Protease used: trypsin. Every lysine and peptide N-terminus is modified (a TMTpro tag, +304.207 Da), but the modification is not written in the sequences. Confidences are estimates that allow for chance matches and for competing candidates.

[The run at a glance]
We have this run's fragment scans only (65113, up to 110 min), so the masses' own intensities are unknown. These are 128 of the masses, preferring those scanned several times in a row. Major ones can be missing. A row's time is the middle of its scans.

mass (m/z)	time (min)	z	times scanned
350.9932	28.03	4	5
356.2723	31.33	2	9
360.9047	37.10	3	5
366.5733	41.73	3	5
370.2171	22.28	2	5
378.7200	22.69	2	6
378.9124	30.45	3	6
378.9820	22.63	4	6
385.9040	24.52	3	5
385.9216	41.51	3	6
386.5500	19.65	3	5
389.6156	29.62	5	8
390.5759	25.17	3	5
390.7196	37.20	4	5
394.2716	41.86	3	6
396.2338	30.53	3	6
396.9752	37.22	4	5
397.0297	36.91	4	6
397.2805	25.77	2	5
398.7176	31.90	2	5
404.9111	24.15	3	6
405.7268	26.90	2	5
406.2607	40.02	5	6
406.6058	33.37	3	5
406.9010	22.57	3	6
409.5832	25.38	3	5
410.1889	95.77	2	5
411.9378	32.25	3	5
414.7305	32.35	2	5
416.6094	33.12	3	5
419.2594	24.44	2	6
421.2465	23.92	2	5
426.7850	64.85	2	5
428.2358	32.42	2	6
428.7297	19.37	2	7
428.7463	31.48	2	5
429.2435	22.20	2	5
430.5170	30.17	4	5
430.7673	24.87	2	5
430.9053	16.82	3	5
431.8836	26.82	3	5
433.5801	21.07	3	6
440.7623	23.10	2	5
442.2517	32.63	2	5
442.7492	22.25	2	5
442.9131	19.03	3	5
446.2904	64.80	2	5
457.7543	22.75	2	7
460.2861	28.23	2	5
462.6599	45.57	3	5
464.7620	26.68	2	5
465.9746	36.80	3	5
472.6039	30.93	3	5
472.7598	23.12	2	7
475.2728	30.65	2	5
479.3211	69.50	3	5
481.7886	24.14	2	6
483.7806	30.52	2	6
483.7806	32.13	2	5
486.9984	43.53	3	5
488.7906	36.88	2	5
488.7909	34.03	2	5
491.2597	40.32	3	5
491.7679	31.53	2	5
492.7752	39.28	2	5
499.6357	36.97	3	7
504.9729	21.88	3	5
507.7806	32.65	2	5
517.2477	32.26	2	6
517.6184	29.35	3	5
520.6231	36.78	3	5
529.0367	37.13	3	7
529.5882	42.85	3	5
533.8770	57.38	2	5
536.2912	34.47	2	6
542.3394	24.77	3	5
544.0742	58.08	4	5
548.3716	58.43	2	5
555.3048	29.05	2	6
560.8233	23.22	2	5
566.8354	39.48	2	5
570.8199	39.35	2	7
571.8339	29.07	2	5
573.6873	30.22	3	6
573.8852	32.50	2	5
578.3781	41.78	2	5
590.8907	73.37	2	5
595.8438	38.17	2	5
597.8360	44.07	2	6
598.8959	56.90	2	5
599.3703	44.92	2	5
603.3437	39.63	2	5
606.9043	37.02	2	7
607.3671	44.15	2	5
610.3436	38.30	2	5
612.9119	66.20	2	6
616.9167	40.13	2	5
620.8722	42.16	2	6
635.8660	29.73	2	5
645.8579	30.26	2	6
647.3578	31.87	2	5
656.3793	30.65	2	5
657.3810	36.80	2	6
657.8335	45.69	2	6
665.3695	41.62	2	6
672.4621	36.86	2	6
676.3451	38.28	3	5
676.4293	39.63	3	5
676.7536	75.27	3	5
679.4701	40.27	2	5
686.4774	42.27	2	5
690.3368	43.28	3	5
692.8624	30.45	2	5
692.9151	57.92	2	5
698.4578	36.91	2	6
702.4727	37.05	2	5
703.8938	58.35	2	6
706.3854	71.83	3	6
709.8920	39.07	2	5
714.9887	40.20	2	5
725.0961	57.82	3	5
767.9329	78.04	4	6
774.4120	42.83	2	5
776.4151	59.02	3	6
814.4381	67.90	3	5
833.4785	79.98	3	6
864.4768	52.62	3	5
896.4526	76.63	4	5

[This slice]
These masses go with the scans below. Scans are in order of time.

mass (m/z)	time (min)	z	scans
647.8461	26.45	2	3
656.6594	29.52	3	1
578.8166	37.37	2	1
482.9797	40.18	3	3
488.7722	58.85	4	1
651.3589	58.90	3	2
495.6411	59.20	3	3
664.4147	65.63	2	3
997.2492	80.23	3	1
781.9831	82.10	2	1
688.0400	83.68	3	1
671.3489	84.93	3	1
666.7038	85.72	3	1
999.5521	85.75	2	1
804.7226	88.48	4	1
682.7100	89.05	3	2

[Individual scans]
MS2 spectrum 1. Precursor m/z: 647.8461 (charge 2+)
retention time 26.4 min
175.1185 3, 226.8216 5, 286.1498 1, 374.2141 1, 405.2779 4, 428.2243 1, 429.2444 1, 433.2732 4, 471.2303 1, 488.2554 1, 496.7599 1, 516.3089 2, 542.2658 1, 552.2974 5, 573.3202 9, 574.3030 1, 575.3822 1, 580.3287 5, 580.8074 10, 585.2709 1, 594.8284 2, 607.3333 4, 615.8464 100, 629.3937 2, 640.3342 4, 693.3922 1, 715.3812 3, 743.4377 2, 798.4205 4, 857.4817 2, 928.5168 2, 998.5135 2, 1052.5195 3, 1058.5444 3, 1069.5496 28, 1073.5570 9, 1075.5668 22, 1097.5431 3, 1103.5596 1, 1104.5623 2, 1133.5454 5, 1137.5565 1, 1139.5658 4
Matched peaks:
175.1185	y1+ +R
374.2141	y3+ +AQ
488.2554	y4+ +N
715.3812	y6+ +LN
433.2732	b1+ +Q
693.3922	b3+ +M[+15.9949]L
286.1498	y2-NH3+
471.2303	y4-NH3+
585.2709	y5-NH3+
798.4205	y7-CH4SO+
516.3089	b2-CH4SO+
629.3937	b3-CH4SO+
743.4377	b4-CH4SO+
857.4817	b5-CH4SO+
928.5168	b6-CH4SO+
1103.5596	b7-NH3+
405.2779	a1+
615.8464	parent-CH4SO++
Sequence: QM[+15.9949]LNNAQR (prob. 0.90)

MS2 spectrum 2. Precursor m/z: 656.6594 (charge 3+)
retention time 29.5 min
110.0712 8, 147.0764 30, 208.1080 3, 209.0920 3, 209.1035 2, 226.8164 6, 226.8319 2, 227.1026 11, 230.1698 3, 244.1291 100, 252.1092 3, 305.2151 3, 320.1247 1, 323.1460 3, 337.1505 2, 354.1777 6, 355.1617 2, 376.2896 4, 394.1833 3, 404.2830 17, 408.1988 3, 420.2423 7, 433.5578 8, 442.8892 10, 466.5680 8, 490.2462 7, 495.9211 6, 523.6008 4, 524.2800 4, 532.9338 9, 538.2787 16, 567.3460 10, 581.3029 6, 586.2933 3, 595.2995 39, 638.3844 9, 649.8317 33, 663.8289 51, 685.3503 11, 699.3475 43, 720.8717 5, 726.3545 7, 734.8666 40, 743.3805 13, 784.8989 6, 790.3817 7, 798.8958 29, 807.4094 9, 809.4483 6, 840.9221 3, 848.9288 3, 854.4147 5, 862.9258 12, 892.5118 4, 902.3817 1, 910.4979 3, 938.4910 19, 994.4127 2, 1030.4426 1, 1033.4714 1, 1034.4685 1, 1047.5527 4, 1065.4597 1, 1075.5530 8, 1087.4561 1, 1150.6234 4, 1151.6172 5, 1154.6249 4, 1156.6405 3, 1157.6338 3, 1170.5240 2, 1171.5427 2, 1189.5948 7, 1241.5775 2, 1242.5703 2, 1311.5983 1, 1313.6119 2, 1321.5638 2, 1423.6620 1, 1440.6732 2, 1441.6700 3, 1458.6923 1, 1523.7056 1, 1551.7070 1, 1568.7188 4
Matched peaks:
147.0764	y1+ +Q
244.1291	y2+ +P
404.2830	b1+ +V
567.3460	b2+ +Y
638.3844	b3+ +A
809.4483	b5+ +GN
938.4910	b6+ +E
1075.5530	b7+ +H
538.2787	b7++
1189.5948	b8+ +N
595.2995	b8++
663.8289	b9++ +H
699.3475	b10++ +A
734.8666	b11++ +A
798.8958	b12++ +Q
862.9258	b13++ +Q
227.1026	y2-NH3+
354.1777	y3-H2O+
355.1617	y3-NH3+
586.2933	b8-H2O++
726.3545	b11-NH3++
790.3817	b12-NH3++
854.4147	b13-NH3++
376.2896	a1+
910.4979	a6+
1047.5527	a7+
209.1035	int. HA
252.1092	int. HN
323.1460	int. NHA
394.1833	int. NHAA
408.1988	int. HAAQ
110.0712	imm. H
305.2151	intact tag
Sequence: VYAGNEHNHAAQQPQ (prob. 0.99)

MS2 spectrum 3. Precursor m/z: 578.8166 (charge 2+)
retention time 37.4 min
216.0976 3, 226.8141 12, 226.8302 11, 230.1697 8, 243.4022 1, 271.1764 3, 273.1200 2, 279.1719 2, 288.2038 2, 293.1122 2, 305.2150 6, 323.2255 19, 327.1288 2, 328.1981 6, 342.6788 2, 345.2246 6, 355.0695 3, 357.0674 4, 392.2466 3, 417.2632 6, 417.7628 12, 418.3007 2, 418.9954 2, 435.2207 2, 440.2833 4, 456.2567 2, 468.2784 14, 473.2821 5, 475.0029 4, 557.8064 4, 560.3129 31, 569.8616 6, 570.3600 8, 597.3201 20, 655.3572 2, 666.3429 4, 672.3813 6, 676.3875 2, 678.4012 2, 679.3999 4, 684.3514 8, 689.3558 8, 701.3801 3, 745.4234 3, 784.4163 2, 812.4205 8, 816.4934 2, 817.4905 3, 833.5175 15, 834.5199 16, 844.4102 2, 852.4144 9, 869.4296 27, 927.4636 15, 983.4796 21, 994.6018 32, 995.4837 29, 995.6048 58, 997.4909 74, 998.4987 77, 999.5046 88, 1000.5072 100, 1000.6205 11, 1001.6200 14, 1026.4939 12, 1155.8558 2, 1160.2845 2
Matched peaks:
288.2038	y2+ +LR
345.2246	y3+ +G
473.2821	y4+ +Q
560.3129	y5+ +S
689.3558	y6+ +E
468.2784	b1+ +Y
597.3201	b2+ +E
684.3514	b3+ +S
812.4205	b4+ +Q
869.4296	b5+ +G
271.1764	y2-NH3+
328.1981	y3-NH3+
456.2567	y4-NH3+
666.3429	b3-H2O+
852.4144	b5-NH3+
440.2833	a1+
784.4163	a4+
305.2150	intact tag
Sequence: YESQGLR (prob. 0.99)

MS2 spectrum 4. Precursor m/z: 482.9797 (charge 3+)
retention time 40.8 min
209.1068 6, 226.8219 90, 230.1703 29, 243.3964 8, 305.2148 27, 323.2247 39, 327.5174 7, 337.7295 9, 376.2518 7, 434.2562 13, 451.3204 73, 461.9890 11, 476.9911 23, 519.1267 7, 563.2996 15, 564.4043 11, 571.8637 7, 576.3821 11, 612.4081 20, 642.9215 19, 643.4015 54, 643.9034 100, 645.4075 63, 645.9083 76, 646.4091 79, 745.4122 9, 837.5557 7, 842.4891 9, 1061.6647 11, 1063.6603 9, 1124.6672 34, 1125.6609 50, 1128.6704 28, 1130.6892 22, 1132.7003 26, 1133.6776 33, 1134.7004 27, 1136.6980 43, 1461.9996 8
Matched peaks: none
Sequence: unidentified

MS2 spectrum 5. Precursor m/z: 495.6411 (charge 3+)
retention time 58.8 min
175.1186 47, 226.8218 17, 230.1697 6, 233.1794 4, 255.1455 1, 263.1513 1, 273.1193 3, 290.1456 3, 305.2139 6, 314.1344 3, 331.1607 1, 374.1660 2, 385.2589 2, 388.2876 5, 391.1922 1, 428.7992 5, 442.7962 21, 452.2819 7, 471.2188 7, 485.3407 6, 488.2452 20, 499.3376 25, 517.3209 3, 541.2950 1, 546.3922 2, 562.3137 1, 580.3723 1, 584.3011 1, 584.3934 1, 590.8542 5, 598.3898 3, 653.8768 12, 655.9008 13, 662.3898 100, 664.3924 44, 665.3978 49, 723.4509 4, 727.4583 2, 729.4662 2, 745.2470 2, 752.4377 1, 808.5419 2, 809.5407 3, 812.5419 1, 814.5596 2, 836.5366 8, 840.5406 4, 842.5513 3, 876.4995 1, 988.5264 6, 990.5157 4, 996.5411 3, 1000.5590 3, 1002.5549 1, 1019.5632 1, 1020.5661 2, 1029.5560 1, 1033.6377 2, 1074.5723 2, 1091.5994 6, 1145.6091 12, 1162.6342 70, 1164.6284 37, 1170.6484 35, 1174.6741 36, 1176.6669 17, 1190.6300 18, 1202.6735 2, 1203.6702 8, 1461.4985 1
Matched peaks:
175.1186	y1+ +R
290.1456	y2+ +D
391.1922	y3+ +T
488.2452	y4+ +P
1033.6377	y6+ +KL
517.3209	y6++
452.2819	b1+ +F
442.7962	b2++ +K
499.3376	b3++ +L
598.3898	b5++ +PT
655.9008	b6++ +D
273.1193	y2-NH3+
374.1660	y3-NH3+
471.2188	y4-NH3+
584.3011	y5-NH3+
314.1344	int. PTD
305.2139	intact tag
Sequence: FKLPTDR (prob. 0.99)

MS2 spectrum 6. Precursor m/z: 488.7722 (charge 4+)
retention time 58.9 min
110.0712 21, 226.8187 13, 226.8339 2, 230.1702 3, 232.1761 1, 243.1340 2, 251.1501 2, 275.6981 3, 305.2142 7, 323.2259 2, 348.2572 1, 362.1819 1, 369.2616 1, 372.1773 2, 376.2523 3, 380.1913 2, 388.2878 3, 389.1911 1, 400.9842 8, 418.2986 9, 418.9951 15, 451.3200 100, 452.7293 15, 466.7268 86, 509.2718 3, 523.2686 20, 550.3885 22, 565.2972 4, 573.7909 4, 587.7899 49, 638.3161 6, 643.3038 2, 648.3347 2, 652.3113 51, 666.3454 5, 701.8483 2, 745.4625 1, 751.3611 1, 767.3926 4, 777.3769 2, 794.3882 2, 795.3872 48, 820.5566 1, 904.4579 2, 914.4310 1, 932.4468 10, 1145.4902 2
Matched peaks:
451.3200	y1+ +K
550.3885	y2+ +V
275.6981	y2++
565.2972	b2+ +ME
666.3454	b3+ +T
795.3872	b4+ +E
932.4468	b5+ +H
466.7268	b5++
523.2686	b6++ +I
587.7899	b7++ +E
652.3113	b8++ +E
701.8483	b9++ +V
648.3347	b3-H2O+
777.3769	b4-H2O+
914.4310	b5-H2O+
643.3038	b8-H2O++
767.3926	a4+
904.4579	a5+
243.1340	int. IE
251.1501	int. HI
362.1819	int. EHI-H2O
372.1773	int. IEE
380.1913	int. EHI
110.0712	imm. H
305.2142	intact tag
Sequence: METEHIEEVVK (prob. 0.99)

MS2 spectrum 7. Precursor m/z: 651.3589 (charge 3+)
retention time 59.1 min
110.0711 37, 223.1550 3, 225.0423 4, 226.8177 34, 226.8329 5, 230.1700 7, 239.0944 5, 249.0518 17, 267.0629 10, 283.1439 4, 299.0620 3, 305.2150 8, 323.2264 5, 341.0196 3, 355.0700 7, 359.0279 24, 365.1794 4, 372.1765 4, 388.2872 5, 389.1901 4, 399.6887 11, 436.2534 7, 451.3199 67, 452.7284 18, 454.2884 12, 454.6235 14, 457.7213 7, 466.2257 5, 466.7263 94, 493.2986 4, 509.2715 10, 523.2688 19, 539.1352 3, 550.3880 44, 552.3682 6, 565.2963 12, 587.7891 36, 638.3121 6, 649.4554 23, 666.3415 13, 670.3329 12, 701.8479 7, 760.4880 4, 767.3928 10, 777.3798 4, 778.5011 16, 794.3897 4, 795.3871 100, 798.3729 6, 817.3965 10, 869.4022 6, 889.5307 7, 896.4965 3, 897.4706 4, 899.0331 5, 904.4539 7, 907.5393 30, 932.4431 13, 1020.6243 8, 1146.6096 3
The same neutral mass as scan 6, in a different charge state and at about the same time. The peaks in common include scan 6's b4+, b5+, b5++, b6++, b7++, b9++, y1+ and y2+.
Matched peaks:
451.3199	y1+ +K
550.3880	y2+ +V
649.4554	y3+ +V
778.5011	y4+ +E
907.5393	y5+ +E
1020.6243	y6+ +I
436.2534	b1+ +M
565.2963	b2+ +E
666.3415	b3+ +T
795.3871	b4+ +E
932.4431	b5+ +H
466.7263	b5++
523.2688	b6++ +I
587.7891	b7++ +E
701.8479	b9++ +EV
760.4880	y4-H2O+
889.5307	y5-H2O+
777.3798	b4-H2O+
457.7213	b5-H2O++
767.3928	a4+
904.4539	a5+
372.1765	int. IEE
110.0711	imm. H
305.2150	intact tag
Sequence: METEHIEEVVK (prob. 0.99)

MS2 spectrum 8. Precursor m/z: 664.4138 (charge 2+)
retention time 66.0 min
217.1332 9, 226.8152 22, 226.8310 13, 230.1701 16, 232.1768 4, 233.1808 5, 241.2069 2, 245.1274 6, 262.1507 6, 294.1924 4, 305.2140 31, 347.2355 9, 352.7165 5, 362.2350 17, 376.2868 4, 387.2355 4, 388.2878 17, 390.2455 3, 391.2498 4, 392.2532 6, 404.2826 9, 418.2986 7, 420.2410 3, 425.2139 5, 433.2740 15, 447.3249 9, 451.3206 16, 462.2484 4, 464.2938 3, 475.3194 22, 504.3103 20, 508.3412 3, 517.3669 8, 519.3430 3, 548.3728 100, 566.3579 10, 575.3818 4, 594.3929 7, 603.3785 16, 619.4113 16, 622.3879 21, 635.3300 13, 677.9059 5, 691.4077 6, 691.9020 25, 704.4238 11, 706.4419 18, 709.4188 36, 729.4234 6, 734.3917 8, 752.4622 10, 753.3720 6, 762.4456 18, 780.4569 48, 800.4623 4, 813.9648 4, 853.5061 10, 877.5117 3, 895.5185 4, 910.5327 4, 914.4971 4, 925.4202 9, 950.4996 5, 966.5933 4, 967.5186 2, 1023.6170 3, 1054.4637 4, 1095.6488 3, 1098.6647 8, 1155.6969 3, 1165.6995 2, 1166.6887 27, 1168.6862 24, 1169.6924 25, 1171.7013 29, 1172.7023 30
Matched peaks:
451.3206	y1+ +K
548.3728	y2+ +P
619.4113	y3+ +A
706.4419	y4+ +S
853.5061	y5+ +F
966.5933	y6+ +L
362.2350	b1+ +G
475.3194	b2+ +L
622.3879	b3+ +F
709.4188	b4+ +S
780.4569	b5+ +A
877.5117	b6+ +P
691.4077	b4-H2O+
762.4456	b5-H2O+
447.3249	a2+
594.3929	a3+
752.4622	a5+
305.2140	intact tag
Sequence: GLFSAPK (prob. 0.99)

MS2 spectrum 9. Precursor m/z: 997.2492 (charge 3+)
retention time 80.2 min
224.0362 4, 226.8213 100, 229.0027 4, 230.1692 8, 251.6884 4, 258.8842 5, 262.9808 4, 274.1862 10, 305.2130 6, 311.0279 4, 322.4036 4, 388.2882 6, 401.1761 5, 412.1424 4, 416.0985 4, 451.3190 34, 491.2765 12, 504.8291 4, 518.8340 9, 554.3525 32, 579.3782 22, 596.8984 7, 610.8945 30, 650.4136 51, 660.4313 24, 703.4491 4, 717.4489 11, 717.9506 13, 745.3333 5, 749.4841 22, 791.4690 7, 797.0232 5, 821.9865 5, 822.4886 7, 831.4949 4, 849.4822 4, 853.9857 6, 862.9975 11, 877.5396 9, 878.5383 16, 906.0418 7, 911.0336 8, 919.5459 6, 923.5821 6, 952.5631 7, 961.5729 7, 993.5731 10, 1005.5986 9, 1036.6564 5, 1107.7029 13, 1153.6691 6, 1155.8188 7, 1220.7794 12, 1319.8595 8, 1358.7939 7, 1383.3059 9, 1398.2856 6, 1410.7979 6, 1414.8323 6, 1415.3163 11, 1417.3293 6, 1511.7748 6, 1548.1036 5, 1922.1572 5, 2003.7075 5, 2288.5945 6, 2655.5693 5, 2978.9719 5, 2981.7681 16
Matched peaks:
451.3190	y1+ +K
579.3782	y2+ +Q
650.4136	y3+ +A
749.4841	y4+ +V
877.5396	y5+ +Q
1005.5986	y6+ +Q
491.2765	b2+ +AD
923.5821	b3+ +K
1036.6564	b4+ +I
518.8340	b4++
1107.7029	b5+ +A
554.3525	b5++
1220.7794	b6+ +I
610.8945	b6++
1319.8595	b7+ +V
660.4313	b7++
717.4489	b8++ +N
862.9975	b11++ +M[+15.9949]GS
919.5459	b12++ +L
853.9857	b11-H2O++
911.0336	b12-NH3++
305.2130	intact tag
717.9506	b8++ isotope
Sequence: ADKIAIVNM[+15.9949]GSLFQQVAQK (prob. 0.99)

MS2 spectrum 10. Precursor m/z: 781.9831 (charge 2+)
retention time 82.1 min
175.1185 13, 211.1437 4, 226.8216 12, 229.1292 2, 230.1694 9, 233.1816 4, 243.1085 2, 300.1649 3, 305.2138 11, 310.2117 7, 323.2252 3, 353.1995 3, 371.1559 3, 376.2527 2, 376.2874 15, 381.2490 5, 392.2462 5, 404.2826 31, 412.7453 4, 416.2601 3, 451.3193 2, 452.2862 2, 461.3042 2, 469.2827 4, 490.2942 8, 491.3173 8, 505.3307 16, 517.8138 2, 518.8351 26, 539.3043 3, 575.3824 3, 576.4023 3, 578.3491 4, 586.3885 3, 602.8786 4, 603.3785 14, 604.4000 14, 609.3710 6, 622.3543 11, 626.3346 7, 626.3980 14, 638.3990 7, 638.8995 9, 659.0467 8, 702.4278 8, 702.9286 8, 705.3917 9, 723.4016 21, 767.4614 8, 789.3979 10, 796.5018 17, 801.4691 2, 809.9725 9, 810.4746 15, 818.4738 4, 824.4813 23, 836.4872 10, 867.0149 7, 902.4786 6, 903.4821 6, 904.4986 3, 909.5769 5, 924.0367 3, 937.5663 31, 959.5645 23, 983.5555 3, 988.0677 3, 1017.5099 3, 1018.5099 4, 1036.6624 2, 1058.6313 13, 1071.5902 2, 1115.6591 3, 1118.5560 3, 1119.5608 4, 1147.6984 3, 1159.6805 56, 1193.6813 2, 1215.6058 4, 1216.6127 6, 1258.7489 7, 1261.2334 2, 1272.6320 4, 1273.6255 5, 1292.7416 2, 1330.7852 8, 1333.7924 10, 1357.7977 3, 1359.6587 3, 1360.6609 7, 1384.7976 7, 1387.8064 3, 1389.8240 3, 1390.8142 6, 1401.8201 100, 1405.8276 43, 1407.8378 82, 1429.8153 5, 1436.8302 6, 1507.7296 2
Matched peaks:
175.1185	y1+ +R
416.2601	y4+ +VAA
626.3980	y6+ +PI
796.5018	y8+ +GL
959.5645	y9+ +Y
1058.6313	y10+ +V
1159.6805	y11+ +T
404.2826	b1+ +V
505.3307	b2+ +T
604.4000	b3+ +V
767.4614	b4+ +Y
824.4813	b5+ +G
937.5663	b6+ +L
1147.6984	b8+ +PI
229.1292	y2-NH3+
300.1649	y3-NH3+
609.3710	y6-NH3+
586.3885	b3-H2O+
376.2874	a1+
576.4023	a3+
909.5769	a6+
310.2117	int. PIV
381.2490	int. GLPI
452.2862	int. PIVAA
305.2138	intact tag
Sequence: VTVYGLPIVAAR (prob. 0.99)
Likely co-fragmented peptide: SVMTLFSGPTDIYSHQVR [z=3] - b2+ 491.3173, y4+ 539.3043, b3+ 622.3543, y5+ 626.3346, b4+ 723.4016, y6+ 789.3979, b5+ 836.4872, y7+ 902.4786, b6+ 983.5555, y8+ 1017.5099, y9+ 1118.5560, y10+ 1215.6058, y11+ 1272.6320, y12+ 1359.6587

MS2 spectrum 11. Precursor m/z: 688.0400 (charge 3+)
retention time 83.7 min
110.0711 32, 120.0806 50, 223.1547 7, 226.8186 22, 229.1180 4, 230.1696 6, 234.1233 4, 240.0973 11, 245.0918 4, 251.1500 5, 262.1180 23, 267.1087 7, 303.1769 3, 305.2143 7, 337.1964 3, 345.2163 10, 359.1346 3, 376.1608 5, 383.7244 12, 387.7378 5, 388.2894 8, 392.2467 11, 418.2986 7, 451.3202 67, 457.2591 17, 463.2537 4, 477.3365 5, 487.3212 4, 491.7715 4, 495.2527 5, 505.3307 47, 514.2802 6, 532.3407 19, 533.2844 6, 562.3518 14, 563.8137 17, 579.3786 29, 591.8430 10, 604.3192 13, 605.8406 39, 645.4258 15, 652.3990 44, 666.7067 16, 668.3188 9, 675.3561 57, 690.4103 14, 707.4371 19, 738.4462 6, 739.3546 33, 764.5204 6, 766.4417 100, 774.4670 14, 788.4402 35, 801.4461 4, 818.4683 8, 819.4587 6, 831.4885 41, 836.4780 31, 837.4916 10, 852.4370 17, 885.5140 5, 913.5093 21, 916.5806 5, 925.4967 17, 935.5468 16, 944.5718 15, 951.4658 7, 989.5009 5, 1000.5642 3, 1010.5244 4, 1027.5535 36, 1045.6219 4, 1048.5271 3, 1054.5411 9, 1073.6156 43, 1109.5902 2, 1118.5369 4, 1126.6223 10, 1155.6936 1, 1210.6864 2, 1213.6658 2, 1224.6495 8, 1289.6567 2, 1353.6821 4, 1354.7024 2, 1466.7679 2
Matched peaks:
303.1769	y2+ +QR
668.3188	y5+ +AFM[+15.9949]
739.3546	y6+ +A
852.4370	y7+ +I
989.5009	y8+ +H
495.2527	y8++
1118.5369	y9+ +E
418.2986	b1+ +L
532.3407	b2+ +N
645.4258	b3+ +L
774.4670	b4+ +E
831.4885	b5+ +G
944.5718	b6+ +L
1073.6156	b7+ +E
605.8406	b8++ +H
533.2844	y4-CH4SO+
604.3192	y5-CH4SO+
675.3561	y6-CH4SO+
788.4402	y7-CH4SO+
925.4967	y8-CH4SO+
463.2537	y8-CH4SO++
1054.5411	y9-CH4SO+
1224.6495	y11-CH4SO+
1353.6821	y12-CH4SO+
1466.7679	y13-CH4SO+
916.5806	a6+
1045.6219	a7+
666.7067	parent-CH4SO+++
110.0711	imm. H
120.0806	imm. F
305.2143	intact tag
Sequence: LNLEGLEHIAAFM[+15.9949]QR (prob. 0.99)
Likely co-fragmented peptide: SLFNFNVVEQQK [z=3] - y1+ 451.3202, b2+ 505.3307, y2+ 579.3786, b3+ 652.3990, y3+ 707.4371, b4+ 766.4417, y4+ 836.4780, b5+ 913.5093, y5+ 935.5468, b6+ 1027.5535, b7+ 1126.6223

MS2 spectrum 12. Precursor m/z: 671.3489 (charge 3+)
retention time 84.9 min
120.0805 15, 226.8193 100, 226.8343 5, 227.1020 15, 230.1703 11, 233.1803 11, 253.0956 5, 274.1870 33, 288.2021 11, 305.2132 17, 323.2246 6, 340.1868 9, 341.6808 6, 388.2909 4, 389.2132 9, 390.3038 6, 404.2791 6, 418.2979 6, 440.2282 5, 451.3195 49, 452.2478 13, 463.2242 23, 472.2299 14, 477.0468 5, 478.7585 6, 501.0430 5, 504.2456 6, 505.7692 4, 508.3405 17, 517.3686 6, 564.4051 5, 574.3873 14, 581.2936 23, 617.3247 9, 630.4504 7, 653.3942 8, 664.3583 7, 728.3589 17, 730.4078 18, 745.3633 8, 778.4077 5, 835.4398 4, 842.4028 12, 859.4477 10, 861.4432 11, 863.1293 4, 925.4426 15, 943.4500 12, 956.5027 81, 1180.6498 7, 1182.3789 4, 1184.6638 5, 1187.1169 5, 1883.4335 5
Matched peaks:
274.1870	y2+ +VR
389.2132	y3+ +D
504.2456	y4+ +D
617.3247	y5+ +I
730.4078	y6+ +I
859.4477	y7+ +E
956.5027	y8+ +P
478.7585	y8++
452.2478	b1+ +M[+15.9949]
581.2936	b2+ +E
728.3589	b3+ +F
842.4028	b4+ +N
943.4500	b5+ +T
664.3583	b3-CH4SO+
778.4077	b4-CH4SO+
925.4426	b5-H2O+
340.1868	int. IPE
120.0805	imm. F
305.2132	intact tag
Sequence: M[+15.9949]EFNTIPEIIDDVR (prob. 0.99)

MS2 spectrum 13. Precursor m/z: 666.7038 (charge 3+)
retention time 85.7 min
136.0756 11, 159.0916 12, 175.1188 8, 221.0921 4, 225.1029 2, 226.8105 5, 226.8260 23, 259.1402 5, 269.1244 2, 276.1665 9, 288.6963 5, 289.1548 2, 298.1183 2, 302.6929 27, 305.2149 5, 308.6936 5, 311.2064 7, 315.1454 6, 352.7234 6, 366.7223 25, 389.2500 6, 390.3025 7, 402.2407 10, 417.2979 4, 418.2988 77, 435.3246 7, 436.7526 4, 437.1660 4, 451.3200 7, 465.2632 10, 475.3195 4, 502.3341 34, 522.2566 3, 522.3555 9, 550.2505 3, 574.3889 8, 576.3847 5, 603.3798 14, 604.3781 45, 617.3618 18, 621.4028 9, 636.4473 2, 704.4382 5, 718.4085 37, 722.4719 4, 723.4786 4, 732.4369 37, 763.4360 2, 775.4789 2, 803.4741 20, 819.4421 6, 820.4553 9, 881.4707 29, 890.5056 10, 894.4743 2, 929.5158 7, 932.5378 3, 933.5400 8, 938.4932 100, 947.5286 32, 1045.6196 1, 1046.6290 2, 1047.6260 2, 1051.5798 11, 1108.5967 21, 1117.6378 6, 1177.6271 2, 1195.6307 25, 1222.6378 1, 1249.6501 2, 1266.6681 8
Matched peaks:
175.1188	y1+ +R
276.1665	y2+ +T
389.2500	y3+ +I
502.3341	y4+ +L
617.3618	y5+ +D
718.4085	y6+ +T
881.4707	y7+ +Y
938.4932	y8+ +G
1051.5798	y9+ +L
1108.5967	y10+ +G
1195.6307	y11+ +S
1266.6681	y12+ +A
418.2988	b1+ +L
604.3781	b2+ +W
732.4369	b3+ +Q
803.4741	b4+ +A
890.5056	b5+ +S
947.5286	b6+ +G
1117.6378	b8+ +LG
259.1402	y2-NH3+
1177.6271	y11-H2O+
1249.6501	y12-NH3+
929.5158	b6-H2O+
390.3025	a1+
576.3847	a2+
704.4382	a3+
775.4789	a4+
221.0921	int. GY
315.1454	int. WQ
437.1660	int. GYTD
136.0756	imm. Y
159.0916	imm. W
305.2149	intact tag
Sequence: LWQASGLGYTDLITR (prob. 0.99)

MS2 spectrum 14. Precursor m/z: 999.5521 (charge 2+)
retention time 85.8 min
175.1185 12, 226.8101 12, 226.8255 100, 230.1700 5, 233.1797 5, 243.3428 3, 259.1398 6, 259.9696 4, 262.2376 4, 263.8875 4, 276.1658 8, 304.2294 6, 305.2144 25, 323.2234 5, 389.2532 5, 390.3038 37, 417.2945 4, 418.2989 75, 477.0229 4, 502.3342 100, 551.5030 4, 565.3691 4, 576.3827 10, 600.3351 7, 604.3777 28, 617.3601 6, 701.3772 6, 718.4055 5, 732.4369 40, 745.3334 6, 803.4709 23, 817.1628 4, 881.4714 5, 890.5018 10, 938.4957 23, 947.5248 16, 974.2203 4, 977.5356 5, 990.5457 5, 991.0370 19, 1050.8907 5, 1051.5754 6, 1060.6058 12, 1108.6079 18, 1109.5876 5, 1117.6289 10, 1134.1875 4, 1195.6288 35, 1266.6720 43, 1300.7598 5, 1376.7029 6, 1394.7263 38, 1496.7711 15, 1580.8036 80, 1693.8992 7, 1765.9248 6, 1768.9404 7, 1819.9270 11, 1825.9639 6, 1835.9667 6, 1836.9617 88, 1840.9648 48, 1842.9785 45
The same neutral mass as scan 13, at another charge and at about the same time. Shared peaks include scan 13's y4+, y5+, y6+, y7+, y8+, y9+, y11+ and y12+.
Matched peaks:
175.1185	y1+ +R
276.1658	y2+ +T
389.2532	y3+ +I
502.3342	y4+ +L
617.3601	y5+ +D
718.4055	y6+ +T
881.4714	y7+ +Y
938.4957	y8+ +G
1051.5754	y9+ +L
1195.6288	y11+ +SG
1266.6720	y12+ +A
1394.7263	y13+ +Q
1580.8036	y14+ +W
418.2989	b1+ +L
604.3777	b2+ +W
732.4369	b3+ +Q
803.4709	b4+ +A
890.5018	b5+ +S
947.5248	b6+ +G
1060.6058	b7+ +L
1117.6289	b8+ +G
1496.7711	b11+ +YTD
259.1398	y2-NH3+
600.3351	y5-NH3+
701.3772	y6-NH3+
1376.7029	y13-H2O+
390.3038	a1+
576.3827	a2+
990.5457	parent-H2O++
991.0370	parent-NH3++
305.2144	intact tag
Sequence: LWQASGLGYTDLITR (prob. 0.99)

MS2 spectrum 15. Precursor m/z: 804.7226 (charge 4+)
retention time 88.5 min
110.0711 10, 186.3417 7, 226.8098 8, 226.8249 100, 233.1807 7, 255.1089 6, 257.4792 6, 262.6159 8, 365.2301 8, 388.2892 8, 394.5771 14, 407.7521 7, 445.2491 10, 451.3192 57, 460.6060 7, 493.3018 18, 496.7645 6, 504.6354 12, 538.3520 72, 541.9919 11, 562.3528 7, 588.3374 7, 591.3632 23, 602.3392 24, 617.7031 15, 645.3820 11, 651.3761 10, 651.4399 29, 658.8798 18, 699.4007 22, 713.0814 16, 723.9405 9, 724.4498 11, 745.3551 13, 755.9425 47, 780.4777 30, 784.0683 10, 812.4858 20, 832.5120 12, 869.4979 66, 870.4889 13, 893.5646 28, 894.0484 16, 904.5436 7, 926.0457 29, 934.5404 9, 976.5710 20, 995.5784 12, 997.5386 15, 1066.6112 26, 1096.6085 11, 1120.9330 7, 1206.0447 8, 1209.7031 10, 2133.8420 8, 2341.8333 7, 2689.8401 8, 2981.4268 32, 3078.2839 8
Matched peaks:
451.3192	y1+ +K
538.3520	y2+ +S
651.4399	y3+ +L
780.4777	y4+ +E
893.5646	y5+ +I
493.3018	b3++ +TKM[+15.9949]
591.3632	b5++ +PV
699.4007	b7++ +SE
755.9425	b8++ +L
812.4858	b9++ +L
869.4979	b10++ +N
926.0457	b11++ +L
976.5710	b12++ +T
1209.7031	b17-H2O++
Sequence: TKM[+15.9949]PVSELLNLTQGSVIELSK (prob. 0.99)
Likely co-fragmented peptide: EVVSLYAHLVQPVLDAQAR [z=3] - y4+ 445.2491, b5+ 832.5120, b6+ 995.5784, y9+ 997.5386, b7+ 1066.6112, y10+ 1096.6085

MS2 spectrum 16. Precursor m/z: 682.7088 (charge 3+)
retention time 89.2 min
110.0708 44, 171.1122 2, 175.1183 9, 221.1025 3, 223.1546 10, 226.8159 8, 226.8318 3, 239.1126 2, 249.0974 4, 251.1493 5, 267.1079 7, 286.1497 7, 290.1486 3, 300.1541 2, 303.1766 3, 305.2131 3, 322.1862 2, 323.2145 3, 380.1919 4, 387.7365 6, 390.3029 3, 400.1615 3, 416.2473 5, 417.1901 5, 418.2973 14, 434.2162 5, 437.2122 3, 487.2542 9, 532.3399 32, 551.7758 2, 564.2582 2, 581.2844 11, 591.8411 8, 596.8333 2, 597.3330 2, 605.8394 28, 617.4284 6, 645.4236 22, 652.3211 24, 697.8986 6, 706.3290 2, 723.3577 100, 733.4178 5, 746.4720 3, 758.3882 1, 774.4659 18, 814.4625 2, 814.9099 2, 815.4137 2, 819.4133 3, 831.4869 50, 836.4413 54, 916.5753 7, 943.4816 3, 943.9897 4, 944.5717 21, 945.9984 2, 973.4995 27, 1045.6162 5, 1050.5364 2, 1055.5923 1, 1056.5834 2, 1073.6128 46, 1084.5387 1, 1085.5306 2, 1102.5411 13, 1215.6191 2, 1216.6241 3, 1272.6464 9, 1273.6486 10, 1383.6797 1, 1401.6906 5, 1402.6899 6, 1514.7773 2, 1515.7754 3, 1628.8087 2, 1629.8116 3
Against scan 11, this peptide measures about 15.99 Da lighter. Recurring here: that scan's b2+, b3+, b4+, b5+, b6+, b7+, b8++ and y2+. Shifted by that mass, divided by the ion's charge: that scan's y5+ to 652.3211, y6+ to 723.3577, y7+ to 836.4413, y8+ to 973.4995, y8++ to 487.2542.
Matched peaks:
175.1183	y1+ +R
303.1766	y2+ +Q
434.2162	y3+ +M
581.2844	y4+ +F
652.3211	y5+ +A
723.3577	y6+ +A
836.4413	y7+ +I
973.4995	y8+ +H
487.2542	y8++
1102.5411	y9+ +E
551.7758	y9++
1215.6191	y10+ +L
1272.6464	y11+ +G
1401.6906	y12+ +E
1514.7773	y13+ +L
1628.8087	y14+ +N
814.9099	y14++
418.2973	b1+ +L
532.3399	b2+ +N
645.4236	b3+ +L
774.4659	b4+ +E
831.4869	b5+ +G
944.5717	b6+ +L
1073.6128	b7+ +E
605.8394	b8++ +H
697.8986	b10++ +IA
733.4178	b11++ +A
286.1497	y2-NH3+
417.1901	y3-NH3+
564.2582	y4-NH3+
706.3290	y6-NH3+
819.4133	y7-NH3+
1084.5387	y9-H2O+
1383.6797	y12-H2O+
814.4625	b5-NH3+
1055.5923	b7-H2O+
1056.5834	b7-NH3+
596.8333	b8-H2O++
390.3029	a1+
617.4284	a3+
746.4720	a4+
916.5753	a6+
1045.6162	a7+
171.1122	int. GL
223.1546	int. HI-CO
239.1126	int. EH-CO
249.0974	int. EH-H2O
251.1493	int. HI
267.1079	int. EH
290.1486	int. AAF
300.1541	int. LEG
322.1862	int. HIA
380.1919	int. LEH
437.2122	int. GLEH
110.0708	imm. H
305.2131	intact tag
597.3330	b8-H2O++ isotope
815.4137	y14++ isotope
1216.6241	y10+ isotope
1273.6486	y11+ isotope
1402.6899	y12+ isotope
1515.7754	y13+ isotope
1629.8116	y14+ isotope
Sequence: LNLEGLEHIAAFMQR (prob. 0.99)

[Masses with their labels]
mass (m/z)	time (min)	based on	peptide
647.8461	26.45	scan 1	QM[+15.9949]LNNAQR
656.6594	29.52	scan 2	VYAGNEHNHAAQQPQ
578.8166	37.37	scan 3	YESQGLR
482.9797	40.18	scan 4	no label
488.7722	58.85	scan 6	METEHIEEVVK
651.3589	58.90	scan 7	METEHIEEVVK
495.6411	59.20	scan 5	FKLPTDR
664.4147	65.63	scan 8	GLFSAPK
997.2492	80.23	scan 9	ADKIAIVNM[+15.9949]GSLFQQVAQK
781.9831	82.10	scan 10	VTVYGLPIVAAR
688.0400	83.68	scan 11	LNLEGLEHIAAFM[+15.9949]QR
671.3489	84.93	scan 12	M[+15.9949]EFNTIPEIIDDVR
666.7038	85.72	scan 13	LWQASGLGYTDLITR
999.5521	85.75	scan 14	LWQASGLGYTDLITR
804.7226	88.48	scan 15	TKM[+15.9949]PVSELLNLTQGSVIELSK
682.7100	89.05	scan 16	LNLEGLEHIAAFMQR